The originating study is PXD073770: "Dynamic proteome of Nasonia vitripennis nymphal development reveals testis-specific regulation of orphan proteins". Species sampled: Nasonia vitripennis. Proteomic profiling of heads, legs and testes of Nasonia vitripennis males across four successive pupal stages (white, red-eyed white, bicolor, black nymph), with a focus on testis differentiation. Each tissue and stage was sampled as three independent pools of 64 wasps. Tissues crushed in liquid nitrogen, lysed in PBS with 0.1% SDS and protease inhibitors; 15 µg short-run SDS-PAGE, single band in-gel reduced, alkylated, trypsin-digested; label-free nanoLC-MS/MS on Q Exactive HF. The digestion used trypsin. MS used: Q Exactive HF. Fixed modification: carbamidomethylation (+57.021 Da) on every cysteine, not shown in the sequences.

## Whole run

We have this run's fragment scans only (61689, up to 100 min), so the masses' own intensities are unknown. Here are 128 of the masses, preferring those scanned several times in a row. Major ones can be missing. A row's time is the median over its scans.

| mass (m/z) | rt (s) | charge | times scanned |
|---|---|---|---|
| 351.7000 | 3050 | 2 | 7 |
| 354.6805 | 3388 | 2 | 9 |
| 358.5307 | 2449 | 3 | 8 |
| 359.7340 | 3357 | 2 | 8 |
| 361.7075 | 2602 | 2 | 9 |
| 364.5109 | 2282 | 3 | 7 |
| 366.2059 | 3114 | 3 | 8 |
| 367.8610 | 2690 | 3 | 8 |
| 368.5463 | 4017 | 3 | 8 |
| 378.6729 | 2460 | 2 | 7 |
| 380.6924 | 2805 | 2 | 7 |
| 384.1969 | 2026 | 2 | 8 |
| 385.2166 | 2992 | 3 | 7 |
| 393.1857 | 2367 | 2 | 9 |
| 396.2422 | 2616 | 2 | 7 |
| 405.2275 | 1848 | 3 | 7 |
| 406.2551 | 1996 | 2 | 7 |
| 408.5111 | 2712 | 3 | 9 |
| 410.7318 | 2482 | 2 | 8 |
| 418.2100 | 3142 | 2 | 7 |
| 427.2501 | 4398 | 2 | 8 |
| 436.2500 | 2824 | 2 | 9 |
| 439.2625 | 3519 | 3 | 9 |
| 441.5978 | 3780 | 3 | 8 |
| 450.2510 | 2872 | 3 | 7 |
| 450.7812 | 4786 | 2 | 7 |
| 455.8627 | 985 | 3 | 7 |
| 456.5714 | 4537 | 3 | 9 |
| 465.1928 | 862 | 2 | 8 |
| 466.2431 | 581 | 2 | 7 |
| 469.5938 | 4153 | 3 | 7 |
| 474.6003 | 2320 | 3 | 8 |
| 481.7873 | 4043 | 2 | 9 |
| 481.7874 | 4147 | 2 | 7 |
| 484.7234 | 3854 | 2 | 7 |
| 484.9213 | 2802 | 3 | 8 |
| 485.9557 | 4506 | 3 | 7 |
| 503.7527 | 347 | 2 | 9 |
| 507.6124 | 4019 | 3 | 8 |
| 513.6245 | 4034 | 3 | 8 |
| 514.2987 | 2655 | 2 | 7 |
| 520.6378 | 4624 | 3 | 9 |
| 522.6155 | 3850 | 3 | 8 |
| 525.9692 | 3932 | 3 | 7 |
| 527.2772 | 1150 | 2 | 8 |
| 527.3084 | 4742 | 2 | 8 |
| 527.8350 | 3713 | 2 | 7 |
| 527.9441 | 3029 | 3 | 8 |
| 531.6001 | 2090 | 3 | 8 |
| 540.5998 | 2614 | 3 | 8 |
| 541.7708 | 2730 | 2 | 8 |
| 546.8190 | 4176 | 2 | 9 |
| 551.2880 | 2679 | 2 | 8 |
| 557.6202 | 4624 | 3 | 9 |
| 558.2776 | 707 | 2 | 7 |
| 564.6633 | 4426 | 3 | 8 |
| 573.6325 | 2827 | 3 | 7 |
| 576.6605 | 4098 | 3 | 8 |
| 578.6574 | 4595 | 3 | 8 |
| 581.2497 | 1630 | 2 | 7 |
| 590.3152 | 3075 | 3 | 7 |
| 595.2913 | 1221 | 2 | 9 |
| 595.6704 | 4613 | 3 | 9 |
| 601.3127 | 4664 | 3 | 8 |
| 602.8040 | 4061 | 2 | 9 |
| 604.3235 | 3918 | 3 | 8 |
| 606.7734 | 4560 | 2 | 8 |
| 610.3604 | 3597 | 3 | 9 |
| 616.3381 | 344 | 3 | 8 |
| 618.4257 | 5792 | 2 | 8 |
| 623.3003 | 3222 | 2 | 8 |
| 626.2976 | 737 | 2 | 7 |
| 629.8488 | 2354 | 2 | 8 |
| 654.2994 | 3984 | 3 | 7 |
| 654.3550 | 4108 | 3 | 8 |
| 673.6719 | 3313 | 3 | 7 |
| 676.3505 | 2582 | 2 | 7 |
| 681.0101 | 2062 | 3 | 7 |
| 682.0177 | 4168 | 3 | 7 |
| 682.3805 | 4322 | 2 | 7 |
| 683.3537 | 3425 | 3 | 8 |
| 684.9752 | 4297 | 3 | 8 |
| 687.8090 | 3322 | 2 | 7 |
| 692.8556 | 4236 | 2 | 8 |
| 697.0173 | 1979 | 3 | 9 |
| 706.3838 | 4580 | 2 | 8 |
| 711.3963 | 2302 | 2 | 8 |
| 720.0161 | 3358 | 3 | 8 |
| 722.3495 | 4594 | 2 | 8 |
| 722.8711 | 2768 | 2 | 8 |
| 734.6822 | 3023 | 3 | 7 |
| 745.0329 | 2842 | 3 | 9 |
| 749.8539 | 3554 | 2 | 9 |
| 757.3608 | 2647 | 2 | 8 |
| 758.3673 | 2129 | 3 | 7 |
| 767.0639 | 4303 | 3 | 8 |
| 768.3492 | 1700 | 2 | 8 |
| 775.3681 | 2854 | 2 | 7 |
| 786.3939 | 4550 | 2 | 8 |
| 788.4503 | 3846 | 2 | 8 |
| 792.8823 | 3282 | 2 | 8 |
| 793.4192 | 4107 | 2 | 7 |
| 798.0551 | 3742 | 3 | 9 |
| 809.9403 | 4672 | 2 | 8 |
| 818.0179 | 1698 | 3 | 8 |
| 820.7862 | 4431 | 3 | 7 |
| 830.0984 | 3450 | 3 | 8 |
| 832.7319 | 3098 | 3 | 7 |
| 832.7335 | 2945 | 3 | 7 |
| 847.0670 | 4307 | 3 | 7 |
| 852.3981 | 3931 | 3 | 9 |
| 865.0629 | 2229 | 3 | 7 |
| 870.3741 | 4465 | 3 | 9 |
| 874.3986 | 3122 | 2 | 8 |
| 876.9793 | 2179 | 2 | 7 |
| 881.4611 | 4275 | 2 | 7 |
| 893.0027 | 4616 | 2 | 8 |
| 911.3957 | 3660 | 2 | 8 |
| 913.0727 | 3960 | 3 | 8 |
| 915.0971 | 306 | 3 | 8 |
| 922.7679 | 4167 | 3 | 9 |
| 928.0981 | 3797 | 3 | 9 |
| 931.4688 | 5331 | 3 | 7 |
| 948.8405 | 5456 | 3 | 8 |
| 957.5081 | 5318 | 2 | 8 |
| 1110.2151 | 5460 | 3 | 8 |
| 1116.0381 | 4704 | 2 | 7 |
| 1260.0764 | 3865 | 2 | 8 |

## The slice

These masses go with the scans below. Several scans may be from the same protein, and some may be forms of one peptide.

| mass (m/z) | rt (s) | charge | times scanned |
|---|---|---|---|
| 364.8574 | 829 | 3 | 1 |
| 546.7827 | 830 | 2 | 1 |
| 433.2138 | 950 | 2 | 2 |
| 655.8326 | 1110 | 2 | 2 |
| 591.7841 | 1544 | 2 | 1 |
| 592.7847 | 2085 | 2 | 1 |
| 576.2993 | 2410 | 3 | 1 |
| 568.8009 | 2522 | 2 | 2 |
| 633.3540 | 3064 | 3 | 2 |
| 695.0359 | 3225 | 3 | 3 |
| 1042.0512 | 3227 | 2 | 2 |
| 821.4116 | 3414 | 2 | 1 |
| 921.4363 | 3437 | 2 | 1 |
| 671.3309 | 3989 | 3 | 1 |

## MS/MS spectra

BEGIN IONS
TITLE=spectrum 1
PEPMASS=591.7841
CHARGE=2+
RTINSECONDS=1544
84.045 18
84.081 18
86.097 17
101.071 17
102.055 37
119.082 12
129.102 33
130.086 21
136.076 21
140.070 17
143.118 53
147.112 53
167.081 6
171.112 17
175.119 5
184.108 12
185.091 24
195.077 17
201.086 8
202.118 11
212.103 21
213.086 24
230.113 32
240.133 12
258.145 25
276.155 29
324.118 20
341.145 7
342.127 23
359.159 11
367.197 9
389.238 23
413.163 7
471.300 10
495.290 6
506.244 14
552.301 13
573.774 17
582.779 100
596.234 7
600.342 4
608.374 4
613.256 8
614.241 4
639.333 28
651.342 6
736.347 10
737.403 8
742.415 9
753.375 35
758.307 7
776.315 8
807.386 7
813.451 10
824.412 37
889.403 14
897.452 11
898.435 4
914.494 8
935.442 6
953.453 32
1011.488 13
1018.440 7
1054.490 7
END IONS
Putative IDs:
  QTEANSYLEK [almost certain]
Annotation: 147.11 -> y1 | 276.16 -> y2 | 389.24 -> y3 | 552.30 -> y4 | 639.33 -> y5 | 753.38 -> y6 | 824.41 -> y7 | 953.45 -> y8 | 230.11 -> b2 | 359.16 -> b3 | 129.10 -> y1-H2O | 130.09 -> y1-NH3 | 258.15 -> y2-H2O | 736.35 -> y6-NH3 | 807.39 -> y7-NH3 | 935.44 -> y8-H2O | 212.10 -> b2-H2O | 213.09 -> b2-NH3 | 341.15 -> b3-H2O | 342.13 -> b3-NH3 | 413.16 -> b4-NH3 | 613.26 -> b6-H2O | 614.24 -> b6-NH3 | 776.32 -> b7-H2O | 889.40 -> b8-H2O | 1018.44 -> b9-H2O | 101.07 -> a1 | 202.12 -> a2 | 582.78 -> parent-H2O²⁺ | 201.09 -> internal-EA | 84.05 -> imm(E-H2O) | 84.08 -> imm(K-NH3) | 86.10 -> imm(L/I) | 102.06 -> imm(E) | 136.08 -> imm(Y)
Likely also present: GINCELKGYK (2+, m/z 591.30): 171.11 -> b2 | 367.20 -> y3 | 495.29 -> y4 | 608.37 -> y5 | 897.45 -> y7 | 1011.49 -> y8

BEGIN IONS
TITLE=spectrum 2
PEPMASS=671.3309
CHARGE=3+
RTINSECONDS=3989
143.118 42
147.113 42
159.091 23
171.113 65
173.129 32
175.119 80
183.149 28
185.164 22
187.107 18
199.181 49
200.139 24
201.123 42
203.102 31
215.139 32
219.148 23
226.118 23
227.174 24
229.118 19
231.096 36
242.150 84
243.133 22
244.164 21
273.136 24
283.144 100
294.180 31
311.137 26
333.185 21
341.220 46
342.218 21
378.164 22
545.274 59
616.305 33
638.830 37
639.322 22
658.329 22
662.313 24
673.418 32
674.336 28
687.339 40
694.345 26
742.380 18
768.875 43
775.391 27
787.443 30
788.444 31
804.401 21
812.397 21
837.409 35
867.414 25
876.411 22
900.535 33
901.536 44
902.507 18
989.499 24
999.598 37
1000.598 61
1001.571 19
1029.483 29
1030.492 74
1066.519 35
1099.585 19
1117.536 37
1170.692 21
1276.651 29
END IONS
Putative IDs: unknown

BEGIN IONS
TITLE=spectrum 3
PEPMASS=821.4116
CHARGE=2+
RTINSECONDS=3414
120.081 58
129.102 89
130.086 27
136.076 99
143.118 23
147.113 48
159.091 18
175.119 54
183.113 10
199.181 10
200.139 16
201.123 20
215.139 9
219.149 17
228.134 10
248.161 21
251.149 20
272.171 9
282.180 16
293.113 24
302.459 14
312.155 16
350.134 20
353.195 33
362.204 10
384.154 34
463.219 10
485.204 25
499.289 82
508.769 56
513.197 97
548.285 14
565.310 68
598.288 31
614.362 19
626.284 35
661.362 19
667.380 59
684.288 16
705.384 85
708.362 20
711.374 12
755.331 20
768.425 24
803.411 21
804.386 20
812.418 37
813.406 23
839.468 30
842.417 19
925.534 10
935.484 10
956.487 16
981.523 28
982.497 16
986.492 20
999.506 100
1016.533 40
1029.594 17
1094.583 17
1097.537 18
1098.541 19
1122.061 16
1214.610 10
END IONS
Putative IDs:
  YGYEIPVDTLCRR [highly likely]
Annotation: 175.12 -> y1 | 705.38 -> y5 | 1016.53 -> y8 | 508.77 -> y8²⁺ | 565.31 -> y9²⁺ | 711.37 -> y11²⁺ | 384.15 -> b3 | 513.20 -> b4 | 626.28 -> b5 | 999.51 -> y8-NH3 | 804.39 -> b7-H2O | 485.20 -> a4 | 598.29 -> a5 | 312.16 -> internal-PVD | 350.13 -> internal-GYE | 463.22 -> internal-GYEI | 136.08 -> imm(Y)
Likely also present: ISVEDLM[Oxidation]ATPAPPSAK (2+, m/z 821.92): 147.11 -> y1 | 201.12 -> b2 | 499.29 -> y5 | 667.38 -> y7 | 768.43 -> y8 | 839.47 -> y9 | 986.49 -> y10 | 1214.61 -> y12

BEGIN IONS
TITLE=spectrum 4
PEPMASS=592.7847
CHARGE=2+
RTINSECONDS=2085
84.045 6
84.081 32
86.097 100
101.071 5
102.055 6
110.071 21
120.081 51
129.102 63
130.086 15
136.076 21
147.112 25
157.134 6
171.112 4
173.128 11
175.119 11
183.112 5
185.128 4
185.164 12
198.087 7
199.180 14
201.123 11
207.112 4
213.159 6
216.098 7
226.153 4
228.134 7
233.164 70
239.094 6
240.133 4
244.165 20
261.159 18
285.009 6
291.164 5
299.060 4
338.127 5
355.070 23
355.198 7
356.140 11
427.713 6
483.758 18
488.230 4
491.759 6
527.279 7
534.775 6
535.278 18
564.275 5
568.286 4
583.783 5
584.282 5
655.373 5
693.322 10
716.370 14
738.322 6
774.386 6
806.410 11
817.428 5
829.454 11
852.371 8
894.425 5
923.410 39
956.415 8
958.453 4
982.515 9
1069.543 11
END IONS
Putative IDs:
  GSAYIEMGQTK [highly likely]
Annotation: 147.11 -> y1 | 564.28 -> y5 | 693.32 -> y6 | 806.41 -> y7 | 216.10 -> b3 | 129.10 -> y1-H2O | 130.09 -> y1-NH3 | 198.09 -> b3-H2O | 583.78 -> parent-H2O²⁺ | 84.05 -> imm(E-H2O) | 84.08 -> imm(K-NH3) | 86.10 -> imm(L/I) | 101.07 -> imm(Q) | 102.06 -> imm(E) | 136.08 -> imm(Y) | 584.28 -> parent-H2O²⁺ isotope

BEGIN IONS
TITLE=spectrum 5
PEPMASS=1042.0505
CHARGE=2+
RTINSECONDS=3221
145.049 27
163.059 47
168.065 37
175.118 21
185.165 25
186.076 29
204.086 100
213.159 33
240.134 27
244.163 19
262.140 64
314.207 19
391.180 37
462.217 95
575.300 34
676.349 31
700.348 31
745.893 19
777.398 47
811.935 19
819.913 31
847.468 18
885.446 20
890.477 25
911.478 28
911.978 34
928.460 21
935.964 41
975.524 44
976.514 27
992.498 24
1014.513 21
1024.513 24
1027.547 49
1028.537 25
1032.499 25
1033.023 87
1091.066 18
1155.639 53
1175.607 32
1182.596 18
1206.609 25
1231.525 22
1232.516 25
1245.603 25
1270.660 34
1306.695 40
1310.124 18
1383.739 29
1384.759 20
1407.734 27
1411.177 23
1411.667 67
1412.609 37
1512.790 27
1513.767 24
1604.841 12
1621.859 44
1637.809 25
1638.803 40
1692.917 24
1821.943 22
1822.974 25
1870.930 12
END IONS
Putative IDs:
  VLTEQEIDKHLTTIAEKD [almost certain]
Annotation: 262.14 -> y2 | 391.18 -> y3 | 462.22 -> y4 | 575.30 -> y5 | 676.35 -> y6 | 777.40 -> y7 | 890.48 -> y8 | 1027.55 -> y9 | 1155.64 -> y10 | 1270.66 -> y11 | 1383.74 -> y12 | 1512.79 -> y13 | 885.45 -> y15²⁺ | 1870.93 -> y16 | 935.96 -> y16²⁺ | 992.50 -> y17²⁺ | 213.16 -> b2 | 314.21 -> b3 | 700.35 -> b6 | 928.46 -> b8 | 1306.70 -> b11 | 1407.73 -> b12 | 1621.86 -> b14 | 1692.92 -> b15 | 1821.94 -> b16 | 911.48 -> b16²⁺ | 975.52 -> b17²⁺ | 1175.61 -> b10-H2O | 745.89 -> b13-H2O²⁺ | 1604.84 -> b14-NH3 | 185.17 -> a2 | 911.98 -> b16²⁺ isotope

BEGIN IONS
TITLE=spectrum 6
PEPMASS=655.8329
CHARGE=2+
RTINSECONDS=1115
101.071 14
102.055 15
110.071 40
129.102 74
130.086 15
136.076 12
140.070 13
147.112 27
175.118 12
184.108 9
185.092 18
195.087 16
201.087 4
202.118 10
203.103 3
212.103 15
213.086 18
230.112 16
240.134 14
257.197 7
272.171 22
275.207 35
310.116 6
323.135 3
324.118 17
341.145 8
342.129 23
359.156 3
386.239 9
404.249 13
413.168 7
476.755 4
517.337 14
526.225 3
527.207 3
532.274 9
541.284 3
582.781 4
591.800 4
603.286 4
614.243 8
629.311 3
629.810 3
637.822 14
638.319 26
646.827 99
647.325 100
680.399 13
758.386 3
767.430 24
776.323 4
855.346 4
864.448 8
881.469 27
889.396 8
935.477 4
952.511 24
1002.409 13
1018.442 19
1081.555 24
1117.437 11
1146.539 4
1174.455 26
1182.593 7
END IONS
Against scan 1, this peptide measures about 128.10 Da heavier. Shared peaks include scan 1's b2, b3 and y1. Moved by the same mass: that scan's y2 to 404.25 (y3 here), y3 to 517.34 (y4 here), y4 to 680.40 (y5 here), y5 to 767.43 (y6 here), y6 to 881.47 (y7 here).
Putative IDs:
  QTEANSYLEKK [almost certain]
Annotation: 147.11 -> y1 | 275.21 -> y2 | 404.25 -> y3 | 517.34 -> y4 | 680.40 -> y5 | 767.43 -> y6 | 881.47 -> y7 | 952.51 -> y8 | 476.76 -> y8²⁺ | 1081.56 -> y9 | 541.28 -> y9²⁺ | 1182.59 -> y10 | 591.80 -> y10²⁺ | 230.11 -> b2 | 359.16 -> b3 | 582.78 -> b10²⁺ | 129.10 -> y1-H2O | 130.09 -> y1-NH3 | 257.20 -> y2-H2O | 386.24 -> y3-H2O | 864.45 -> y7-NH3 | 935.48 -> y8-NH3 | 532.27 -> y9-H2O²⁺ | 212.10 -> b2-H2O | 213.09 -> b2-NH3 | 341.15 -> b3-H2O | 342.13 -> b3-NH3 | 413.17 -> b4-NH3 | 526.23 -> b5-H2O | 527.21 -> b5-NH3 | 614.24 -> b6-NH3 | 776.32 -> b7-H2O | 889.40 -> b8-H2O | 1018.44 -> b9-H2O | 1146.54 -> b10-H2O | 101.07 -> a1 | 202.12 -> a2 | 646.83 -> parent-H2O²⁺ | 647.33 -> parent-NH3²⁺ | 201.09 -> internal-EA | 102.06 -> imm(E) | 136.08 -> imm(Y)

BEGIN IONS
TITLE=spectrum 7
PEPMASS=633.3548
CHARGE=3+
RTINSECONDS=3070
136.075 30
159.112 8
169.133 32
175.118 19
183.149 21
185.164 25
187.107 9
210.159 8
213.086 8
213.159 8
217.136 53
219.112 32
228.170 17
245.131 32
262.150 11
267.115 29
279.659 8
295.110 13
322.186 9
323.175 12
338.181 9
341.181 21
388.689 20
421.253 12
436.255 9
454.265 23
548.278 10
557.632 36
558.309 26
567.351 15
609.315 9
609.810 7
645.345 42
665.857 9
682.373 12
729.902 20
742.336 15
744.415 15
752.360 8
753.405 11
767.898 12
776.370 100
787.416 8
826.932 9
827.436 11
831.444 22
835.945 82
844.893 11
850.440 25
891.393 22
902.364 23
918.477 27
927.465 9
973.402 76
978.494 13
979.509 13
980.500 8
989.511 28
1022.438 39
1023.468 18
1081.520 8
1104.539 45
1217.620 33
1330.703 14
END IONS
Putative IDs:
  KVPDKLLDASSVSHVFR [almost certain]
Annotation: 175.12 -> y1 | 322.19 -> y2 | 421.25 -> y3 | 558.31 -> y4 | 279.66 -> y4²⁺ | 645.35 -> y5 | 323.18 -> y5²⁺ | 744.42 -> y6 | 831.44 -> y7 | 918.48 -> y8 | 989.51 -> y9 | 1104.54 -> y10 | 1217.62 -> y11 | 609.32 -> y11²⁺ | 1330.70 -> y12 | 665.86 -> y12²⁺ | 729.90 -> y13²⁺ | 787.42 -> y14²⁺ | 835.95 -> y15²⁺ | 557.63 -> y15³⁺ | 228.17 -> b2 | 826.93 -> y15-H2O²⁺ | 827.44 -> y15-NH3²⁺ | 210.16 -> b2-H2O | 341.18 -> internal-PDK | 454.27 -> internal-PDKL | 567.35 -> internal-PDKLL | 682.37 -> internal-PDKLLD

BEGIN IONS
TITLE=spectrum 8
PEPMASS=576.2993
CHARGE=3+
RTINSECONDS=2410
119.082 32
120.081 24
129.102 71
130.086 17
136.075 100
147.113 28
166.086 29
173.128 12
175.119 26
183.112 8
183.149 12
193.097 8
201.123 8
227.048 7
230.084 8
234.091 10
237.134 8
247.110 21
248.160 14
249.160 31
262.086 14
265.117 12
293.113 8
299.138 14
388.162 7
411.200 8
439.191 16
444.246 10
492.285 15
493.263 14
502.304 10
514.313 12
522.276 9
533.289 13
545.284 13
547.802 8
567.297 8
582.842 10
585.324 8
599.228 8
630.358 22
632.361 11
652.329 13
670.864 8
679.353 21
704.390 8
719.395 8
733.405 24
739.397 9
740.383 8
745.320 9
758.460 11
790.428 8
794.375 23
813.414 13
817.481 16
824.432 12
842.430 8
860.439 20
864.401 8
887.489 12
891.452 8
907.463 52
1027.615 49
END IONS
Putative IDs:
  TCSDVHPILQQSLTK [almost certain]
Annotation: 147.11 -> y1 | 248.16 -> y2 | 704.39 -> y6 | 817.48 -> y7 | 1027.62 -> y9 | 514.31 -> y9²⁺ | 582.84 -> y10²⁺ | 733.41 -> y13²⁺ | 813.41 -> y14²⁺ | 262.09 -> b2 | 129.10 -> y1-H2O | 130.09 -> y1-NH3 | 234.09 -> a2
Likely also present: KVDEIQEPAESTLAAK (3+, m/z 576.97): 585.32 -> b5 | 719.40 -> y7 | 790.43 -> y8 | 842.43 -> b7 | 887.49 -> y9

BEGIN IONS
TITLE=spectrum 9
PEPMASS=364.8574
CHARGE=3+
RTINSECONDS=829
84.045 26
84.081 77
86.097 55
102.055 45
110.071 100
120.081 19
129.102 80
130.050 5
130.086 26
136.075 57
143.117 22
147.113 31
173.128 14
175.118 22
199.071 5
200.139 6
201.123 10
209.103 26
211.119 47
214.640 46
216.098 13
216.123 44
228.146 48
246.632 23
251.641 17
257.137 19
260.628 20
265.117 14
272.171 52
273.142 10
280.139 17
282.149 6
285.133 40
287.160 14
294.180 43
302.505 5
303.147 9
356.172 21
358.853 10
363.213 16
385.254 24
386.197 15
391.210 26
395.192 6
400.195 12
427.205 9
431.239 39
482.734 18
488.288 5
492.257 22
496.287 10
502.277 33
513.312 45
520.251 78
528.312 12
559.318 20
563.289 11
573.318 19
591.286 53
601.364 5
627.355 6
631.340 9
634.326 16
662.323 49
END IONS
Putative IDs:
  ARYEAAHFK [almost certain]
Annotation: 147.11 -> y1 | 294.18 -> y2 | 431.24 -> y3 | 216.12 -> y3²⁺ | 502.28 -> y4 | 251.64 -> y4²⁺ | 573.32 -> y5 | 287.16 -> y5²⁺ | 228.15 -> b2 | 391.21 -> b3 | 520.25 -> b4 | 260.63 -> b4²⁺ | 591.29 -> b5 | 662.32 -> b6 | 400.20 -> b7²⁺ | 129.10 -> y1-H2O | 130.09 -> y1-NH3 | 211.12 -> b2-NH3 | 363.21 -> a3 | 492.26 -> a4 | 563.29 -> a5 | 634.33 -> a6 | 358.85 -> parent-H2O³⁺ | 209.10 -> internal-AH | 257.14 -> internal-HF-CO | 280.14 -> internal-AAH | 285.13 -> internal-HF | 356.17 -> internal-AHF | 427.21 -> internal-AAHF | 84.05 -> imm(E-H2O) | 84.08 -> imm(K-NH3) | 102.06 -> imm(E) | 110.07 -> imm(H) | 120.08 -> imm(F) | 136.08 -> imm(Y)

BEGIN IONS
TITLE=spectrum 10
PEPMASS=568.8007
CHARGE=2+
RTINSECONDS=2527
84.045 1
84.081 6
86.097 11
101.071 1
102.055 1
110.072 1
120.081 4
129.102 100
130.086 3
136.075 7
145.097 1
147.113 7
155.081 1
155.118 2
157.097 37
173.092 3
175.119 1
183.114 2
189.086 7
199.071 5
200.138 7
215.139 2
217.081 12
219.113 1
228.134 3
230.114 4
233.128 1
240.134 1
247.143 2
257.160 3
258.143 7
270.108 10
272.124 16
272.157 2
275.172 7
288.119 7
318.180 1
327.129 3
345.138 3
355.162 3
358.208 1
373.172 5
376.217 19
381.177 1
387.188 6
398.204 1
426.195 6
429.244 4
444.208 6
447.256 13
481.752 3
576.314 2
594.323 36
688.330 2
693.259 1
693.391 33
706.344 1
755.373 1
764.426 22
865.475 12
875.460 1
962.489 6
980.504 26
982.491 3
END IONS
Putative IDs:
  GVDTAVFATQK [almost certain]
Annotation: 147.11 -> y1 | 275.17 -> y2 | 376.22 -> y3 | 447.26 -> y4 | 594.32 -> y5 | 693.39 -> y6 | 764.43 -> y7 | 865.48 -> y8 | 980.50 -> y9 | 157.10 -> b2 | 272.12 -> b3 | 373.17 -> b4 | 444.21 -> b5 | 130.09 -> y1-NH3 | 257.16 -> y2-H2O | 258.14 -> y2-NH3 | 358.21 -> y3-H2O | 429.24 -> y4-H2O | 576.31 -> y5-H2O | 962.49 -> y9-H2O | 481.75 -> y9-H2O²⁺ | 355.16 -> b4-H2O | 426.20 -> b5-H2O | 129.10 -> a2 | 145.10 -> internal-TA-CO | 155.08 -> internal-TA-H2O | 173.09 -> internal-TA | 189.09 -> internal-DT-CO | 199.07 -> internal-DT-H2O | 217.08 -> internal-DT | 219.11 -> internal-FA | 230.11 -> internal-TQ | 247.14 -> internal-VF | 270.11 -> internal-DTA-H2O | 288.12 -> internal-DTA | 318.18 -> internal-AVF | 387.19 -> internal-VDTA | 84.05 -> imm(Q-NH3) | 84.08 -> imm(K-NH3) | 101.07 -> imm(Q) | 120.08 -> imm(F)

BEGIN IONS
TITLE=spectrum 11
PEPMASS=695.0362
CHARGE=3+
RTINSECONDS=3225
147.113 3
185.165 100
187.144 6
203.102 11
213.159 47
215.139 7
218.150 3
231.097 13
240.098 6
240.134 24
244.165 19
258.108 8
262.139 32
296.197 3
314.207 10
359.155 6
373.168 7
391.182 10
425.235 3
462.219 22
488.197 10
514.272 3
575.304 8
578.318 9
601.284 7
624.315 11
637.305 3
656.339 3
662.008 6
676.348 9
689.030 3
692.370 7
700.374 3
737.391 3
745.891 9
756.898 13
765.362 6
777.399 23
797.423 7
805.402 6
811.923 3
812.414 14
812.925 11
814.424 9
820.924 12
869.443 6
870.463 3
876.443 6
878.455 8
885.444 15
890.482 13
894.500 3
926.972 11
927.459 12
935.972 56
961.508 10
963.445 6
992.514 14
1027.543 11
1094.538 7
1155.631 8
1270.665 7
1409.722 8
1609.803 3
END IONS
Same neutral mass as scan 5, in a different charge state and at about the same time. Recurring here: that scan's y7, y8, y9, y10, y11, y15²⁺, y16²⁺ and y17²⁺.
Putative IDs:
  VLTEQEIDKHLTTIAEKD [almost certain]
Annotation: 262.14 -> y2 | 391.18 -> y3 | 462.22 -> y4 | 575.30 -> y5 | 676.35 -> y6 | 777.40 -> y7 | 890.48 -> y8 | 1027.54 -> y9 | 514.27 -> y9²⁺ | 1155.63 -> y10 | 578.32 -> y10²⁺ | 1270.67 -> y11 | 692.37 -> y12²⁺ | 756.90 -> y13²⁺ | 820.92 -> y14²⁺ | 885.44 -> y15²⁺ | 935.97 -> y16²⁺ | 624.32 -> y16³⁺ | 992.51 -> y17²⁺ | 662.01 -> y17³⁺ | 213.16 -> b2 | 314.21 -> b3 | 373.17 -> y3-H2O | 811.92 -> y14-H2O²⁺ | 812.41 -> y14-NH3²⁺ | 876.44 -> y15-H2O²⁺ | 926.97 -> y16-H2O²⁺ | 927.46 -> y16-NH3²⁺ | 296.20 -> b3-H2O | 425.24 -> b4-H2O | 745.89 -> b13-H2O²⁺ | 185.17 -> a2 | 689.03 -> parent-H2O³⁺ | 187.14 -> internal-LT-CO | 203.10 -> internal-TT | 215.14 -> internal-LT | 231.10 -> internal-TE | 240.10 -> internal-EQ-H2O | 258.11 -> internal-EQ | 359.16 -> internal-TEQ | 488.20 -> internal-TEQE

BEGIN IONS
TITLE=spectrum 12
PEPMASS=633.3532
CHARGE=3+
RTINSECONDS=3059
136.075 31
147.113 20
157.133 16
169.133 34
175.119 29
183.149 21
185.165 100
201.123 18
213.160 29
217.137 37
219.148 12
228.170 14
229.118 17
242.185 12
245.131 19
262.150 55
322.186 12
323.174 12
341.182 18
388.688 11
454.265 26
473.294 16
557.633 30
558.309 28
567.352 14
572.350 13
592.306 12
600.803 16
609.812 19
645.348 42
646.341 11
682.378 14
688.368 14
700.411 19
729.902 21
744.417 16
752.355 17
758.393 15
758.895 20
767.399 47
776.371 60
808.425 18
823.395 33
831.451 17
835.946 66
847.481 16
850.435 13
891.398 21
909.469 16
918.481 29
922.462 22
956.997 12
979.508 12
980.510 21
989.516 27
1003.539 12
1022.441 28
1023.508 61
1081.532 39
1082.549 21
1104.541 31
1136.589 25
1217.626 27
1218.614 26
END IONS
The same precursor as scan 7 and at about the same time. The peaks in common include that scan's y7, y8, y9, y10, y11, y13²⁺, y15²⁺ and y15³⁺.
Putative IDs:
  KVPDKLLDASSVSHVFR [almost certain]
Annotation: 175.12 -> y1 | 322.19 -> y2 | 558.31 -> y4 | 645.35 -> y5 | 323.17 -> y5²⁺ | 744.42 -> y6 | 831.45 -> y7 | 918.48 -> y8 | 989.52 -> y9 | 1104.54 -> y10 | 1217.63 -> y11 | 729.90 -> y13²⁺ | 835.95 -> y15²⁺ | 557.63 -> y15³⁺ | 228.17 -> b2 | 600.80 -> y11-NH3²⁺ | 341.18 -> internal-PDK | 454.27 -> internal-PDKL | 567.35 -> internal-PDKLL | 682.38 -> internal-PDKLLD

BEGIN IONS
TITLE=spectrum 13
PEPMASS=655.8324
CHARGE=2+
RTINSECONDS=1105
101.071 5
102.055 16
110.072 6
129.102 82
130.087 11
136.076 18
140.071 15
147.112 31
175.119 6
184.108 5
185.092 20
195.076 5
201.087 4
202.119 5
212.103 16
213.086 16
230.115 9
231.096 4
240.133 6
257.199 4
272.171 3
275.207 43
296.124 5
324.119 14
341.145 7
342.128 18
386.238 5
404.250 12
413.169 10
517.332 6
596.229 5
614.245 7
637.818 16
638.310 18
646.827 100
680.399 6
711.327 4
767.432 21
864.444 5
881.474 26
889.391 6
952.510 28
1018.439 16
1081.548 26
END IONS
Same precursor as scan 6 and at about the same time. The peaks in common include scan 6's y2, y3, y4, y5, y6, y7, y8 and y9.
Putative IDs:
  QTEANSYLEKK [almost certain]
Annotation: 147.11 -> y1 | 275.21 -> y2 | 404.25 -> y3 | 517.33 -> y4 | 680.40 -> y5 | 767.43 -> y6 | 881.47 -> y7 | 952.51 -> y8 | 1081.55 -> y9 | 230.12 -> b2 | 129.10 -> y1-H2O | 130.09 -> y1-NH3 | 257.20 -> y2-H2O | 386.24 -> y3-H2O | 864.44 -> y7-NH3 | 212.10 -> b2-H2O | 213.09 -> b2-NH3 | 341.15 -> b3-H2O | 342.13 -> b3-NH3 | 413.17 -> b4-NH3 | 614.25 -> b6-NH3 | 1018.44 -> b9-H2O | 101.07 -> a1 | 202.12 -> a2 | 646.83 -> parent-H2O²⁺ | 201.09 -> internal-EA | 231.10 -> internal-TE | 102.06 -> imm(E) | 136.08 -> imm(Y)

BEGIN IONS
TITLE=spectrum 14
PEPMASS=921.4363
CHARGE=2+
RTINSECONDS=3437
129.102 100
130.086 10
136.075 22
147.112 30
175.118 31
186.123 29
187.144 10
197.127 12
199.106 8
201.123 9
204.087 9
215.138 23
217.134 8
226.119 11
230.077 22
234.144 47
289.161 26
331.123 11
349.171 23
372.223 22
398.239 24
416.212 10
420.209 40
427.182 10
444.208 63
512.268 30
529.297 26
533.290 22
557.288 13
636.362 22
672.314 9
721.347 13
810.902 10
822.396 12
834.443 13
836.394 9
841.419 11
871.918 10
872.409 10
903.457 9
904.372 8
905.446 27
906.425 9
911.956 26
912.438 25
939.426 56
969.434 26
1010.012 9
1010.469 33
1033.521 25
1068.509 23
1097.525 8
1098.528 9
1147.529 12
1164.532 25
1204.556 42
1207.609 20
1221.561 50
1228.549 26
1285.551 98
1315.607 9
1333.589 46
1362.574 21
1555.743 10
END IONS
Putative IDs:
  ITDNIGCVM[Oxidation]TGMIADSK [highly likely]
Annotation: 147.11 -> y1 | 234.14 -> y2 | 349.17 -> y3 | 420.21 -> y4 | 533.29 -> y5 | 721.35 -> y7 | 822.40 -> y8 | 969.43 -> y9 | 1068.51 -> y10 | 1228.55 -> y11 | 1285.55 -> y12 | 215.14 -> b2 | 444.21 -> b4 | 557.29 -> b5 | 129.10 -> y1-H2O | 130.09 -> y1-NH3 | 1164.53 -> y11-CH4SO | 1221.56 -> y12-CH4SO | 197.13 -> b2-H2O | 427.18 -> b4-NH3 | 187.14 -> a2 | 416.21 -> a4 | 529.30 -> a5 | 331.12 -> internal-TDN

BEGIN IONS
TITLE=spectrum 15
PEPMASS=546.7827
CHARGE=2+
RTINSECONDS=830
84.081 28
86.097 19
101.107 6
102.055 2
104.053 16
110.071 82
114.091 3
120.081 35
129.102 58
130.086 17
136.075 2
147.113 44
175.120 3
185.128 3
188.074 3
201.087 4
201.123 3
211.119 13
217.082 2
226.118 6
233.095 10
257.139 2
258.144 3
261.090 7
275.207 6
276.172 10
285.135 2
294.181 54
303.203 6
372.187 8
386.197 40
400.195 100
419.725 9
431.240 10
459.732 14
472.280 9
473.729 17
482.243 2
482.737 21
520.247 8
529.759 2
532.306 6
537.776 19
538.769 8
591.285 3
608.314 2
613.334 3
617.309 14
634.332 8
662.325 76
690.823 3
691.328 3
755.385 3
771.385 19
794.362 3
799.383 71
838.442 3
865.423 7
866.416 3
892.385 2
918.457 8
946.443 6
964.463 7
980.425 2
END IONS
Same neutral mass as scan 9, at another charge and at about the same time. The peaks in common include that scan's b4, b5, b6, b7²⁺, y1, y2 and y3.
Putative IDs:
  ARYEAAHFK [almost certain]
Annotation: 147.11 -> y1 | 294.18 -> y2 | 431.24 -> y3 | 865.42 -> y7 | 520.25 -> b4 | 591.29 -> b5 | 662.33 -> b6 | 799.38 -> b7 | 400.20 -> b7²⁺ | 946.44 -> b8 | 473.73 -> b8²⁺ | 129.10 -> y1-H2O | 130.09 -> y1-NH3 | 276.17 -> y2-H2O | 211.12 -> b2-NH3 | 634.33 -> a6 | 771.39 -> a7 | 918.46 -> a8 | 537.78 -> parent-H2O²⁺ | 201.09 -> internal-EA | 257.14 -> internal-HF-CO | 285.14 -> internal-HF | 84.08 -> imm(K-NH3) | 101.11 -> imm(K) | 102.06 -> imm(E) | 110.07 -> imm(H) | 120.08 -> imm(F) | 136.08 -> imm(Y)

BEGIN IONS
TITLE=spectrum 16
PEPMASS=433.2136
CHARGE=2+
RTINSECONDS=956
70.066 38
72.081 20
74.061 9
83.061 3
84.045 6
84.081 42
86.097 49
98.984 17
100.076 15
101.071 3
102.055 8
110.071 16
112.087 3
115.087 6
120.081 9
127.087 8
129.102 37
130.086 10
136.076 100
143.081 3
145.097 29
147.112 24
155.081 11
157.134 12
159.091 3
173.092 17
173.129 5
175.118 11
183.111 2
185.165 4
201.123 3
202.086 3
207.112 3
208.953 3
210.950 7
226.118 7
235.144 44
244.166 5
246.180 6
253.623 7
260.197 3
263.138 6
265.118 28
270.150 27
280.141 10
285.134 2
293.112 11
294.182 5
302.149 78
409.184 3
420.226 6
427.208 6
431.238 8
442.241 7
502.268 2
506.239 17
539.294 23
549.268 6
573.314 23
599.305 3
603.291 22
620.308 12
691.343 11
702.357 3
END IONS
Relative to scan 9, this peptide measures about 227.14 Da lighter. Recurring here: that scan's y1, y2, y3, y4 and y5. Moved by the same mass: that scan's b4 to 293.11 (b2 here).
Putative IDs:
  YEAAHFK [almost certain]
Annotation: 147.11 -> y1 | 294.18 -> y2 | 431.24 -> y3 | 502.27 -> y4 | 573.31 -> y5 | 702.36 -> y6 | 293.11 -> b2 | 129.10 -> y1-H2O | 130.09 -> y1-NH3 | 265.12 -> a2 | 280.14 -> internal-AAH | 409.18 -> internal-EAAH | 427.21 -> internal-AAHF | 84.05 -> imm(E-H2O) | 84.08 -> imm(K-NH3) | 102.06 -> imm(E) | 110.07 -> imm(H) | 120.08 -> imm(F) | 136.08 -> imm(Y)

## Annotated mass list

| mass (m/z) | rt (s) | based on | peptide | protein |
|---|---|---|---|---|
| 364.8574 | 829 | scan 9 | ARYEAAHFK | Proteasome subunit alpha type (A0A7M7G8I1) |
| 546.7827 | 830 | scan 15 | ARYEAAHFK | Proteasome subunit alpha type (A0A7M7G8I1) |
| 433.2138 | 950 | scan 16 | YEAAHFK | Proteasome subunit alpha type (A0A7M7G8I1) |
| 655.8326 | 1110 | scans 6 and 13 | QTEANSYLEKK | Proteasome subunit alpha type (A0A7M7G8I1) |
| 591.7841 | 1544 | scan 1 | QTEANSYLEK | Proteasome subunit alpha type (A0A7M7G8I1) |
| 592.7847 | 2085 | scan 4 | GSAYIEMGQTK | Uncharacterized protein (A0A7M7HG25) |
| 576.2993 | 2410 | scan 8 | TCSDVHPILQQSLTK | Uncharacterized protein (A0A7M7HG25) |
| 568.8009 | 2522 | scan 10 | GVDTAVFATQK | Proteasome subunit alpha type (A0A7M7G8I1) |
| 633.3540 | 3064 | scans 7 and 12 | KVPDKLLDASSVSHVFR | Proteasome subunit alpha type (A0A7M7G8I1) |
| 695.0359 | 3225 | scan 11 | VLTEQEIDKHLTTIAEKD | Proteasome subunit alpha type (A0A7M7G8I1) |
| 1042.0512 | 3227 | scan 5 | VLTEQEIDKHLTTIAEKD | Proteasome subunit alpha type (A0A7M7G8I1) |
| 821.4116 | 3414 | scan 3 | YGYEIPVDTLCRR | Proteasome subunit alpha type (A0A7M7G8I1) |
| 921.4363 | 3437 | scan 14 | ITDNIGCVM[Oxidation]TGMIADSK | Proteasome subunit alpha type (A0A7M7G8I1) |
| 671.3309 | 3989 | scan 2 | not assigned | - |

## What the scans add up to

- Scans 1, 3, 5, 6, 7, 9, 10, 11, 12, 13, 14, 15 and 16: 9 peptides of Proteasome subunit alpha type (100118195, A0A7M7G8I1). These scans cover residues 44-88, 94-102, 105-117, 172-182 and 229-246 of its 246 residues.
- Scans 4 and 8: 2 peptides of Uncharacterized protein (100122464, A0A7M7HG25). These scans cover residues 63-73 and 254-268 of its 284 residues.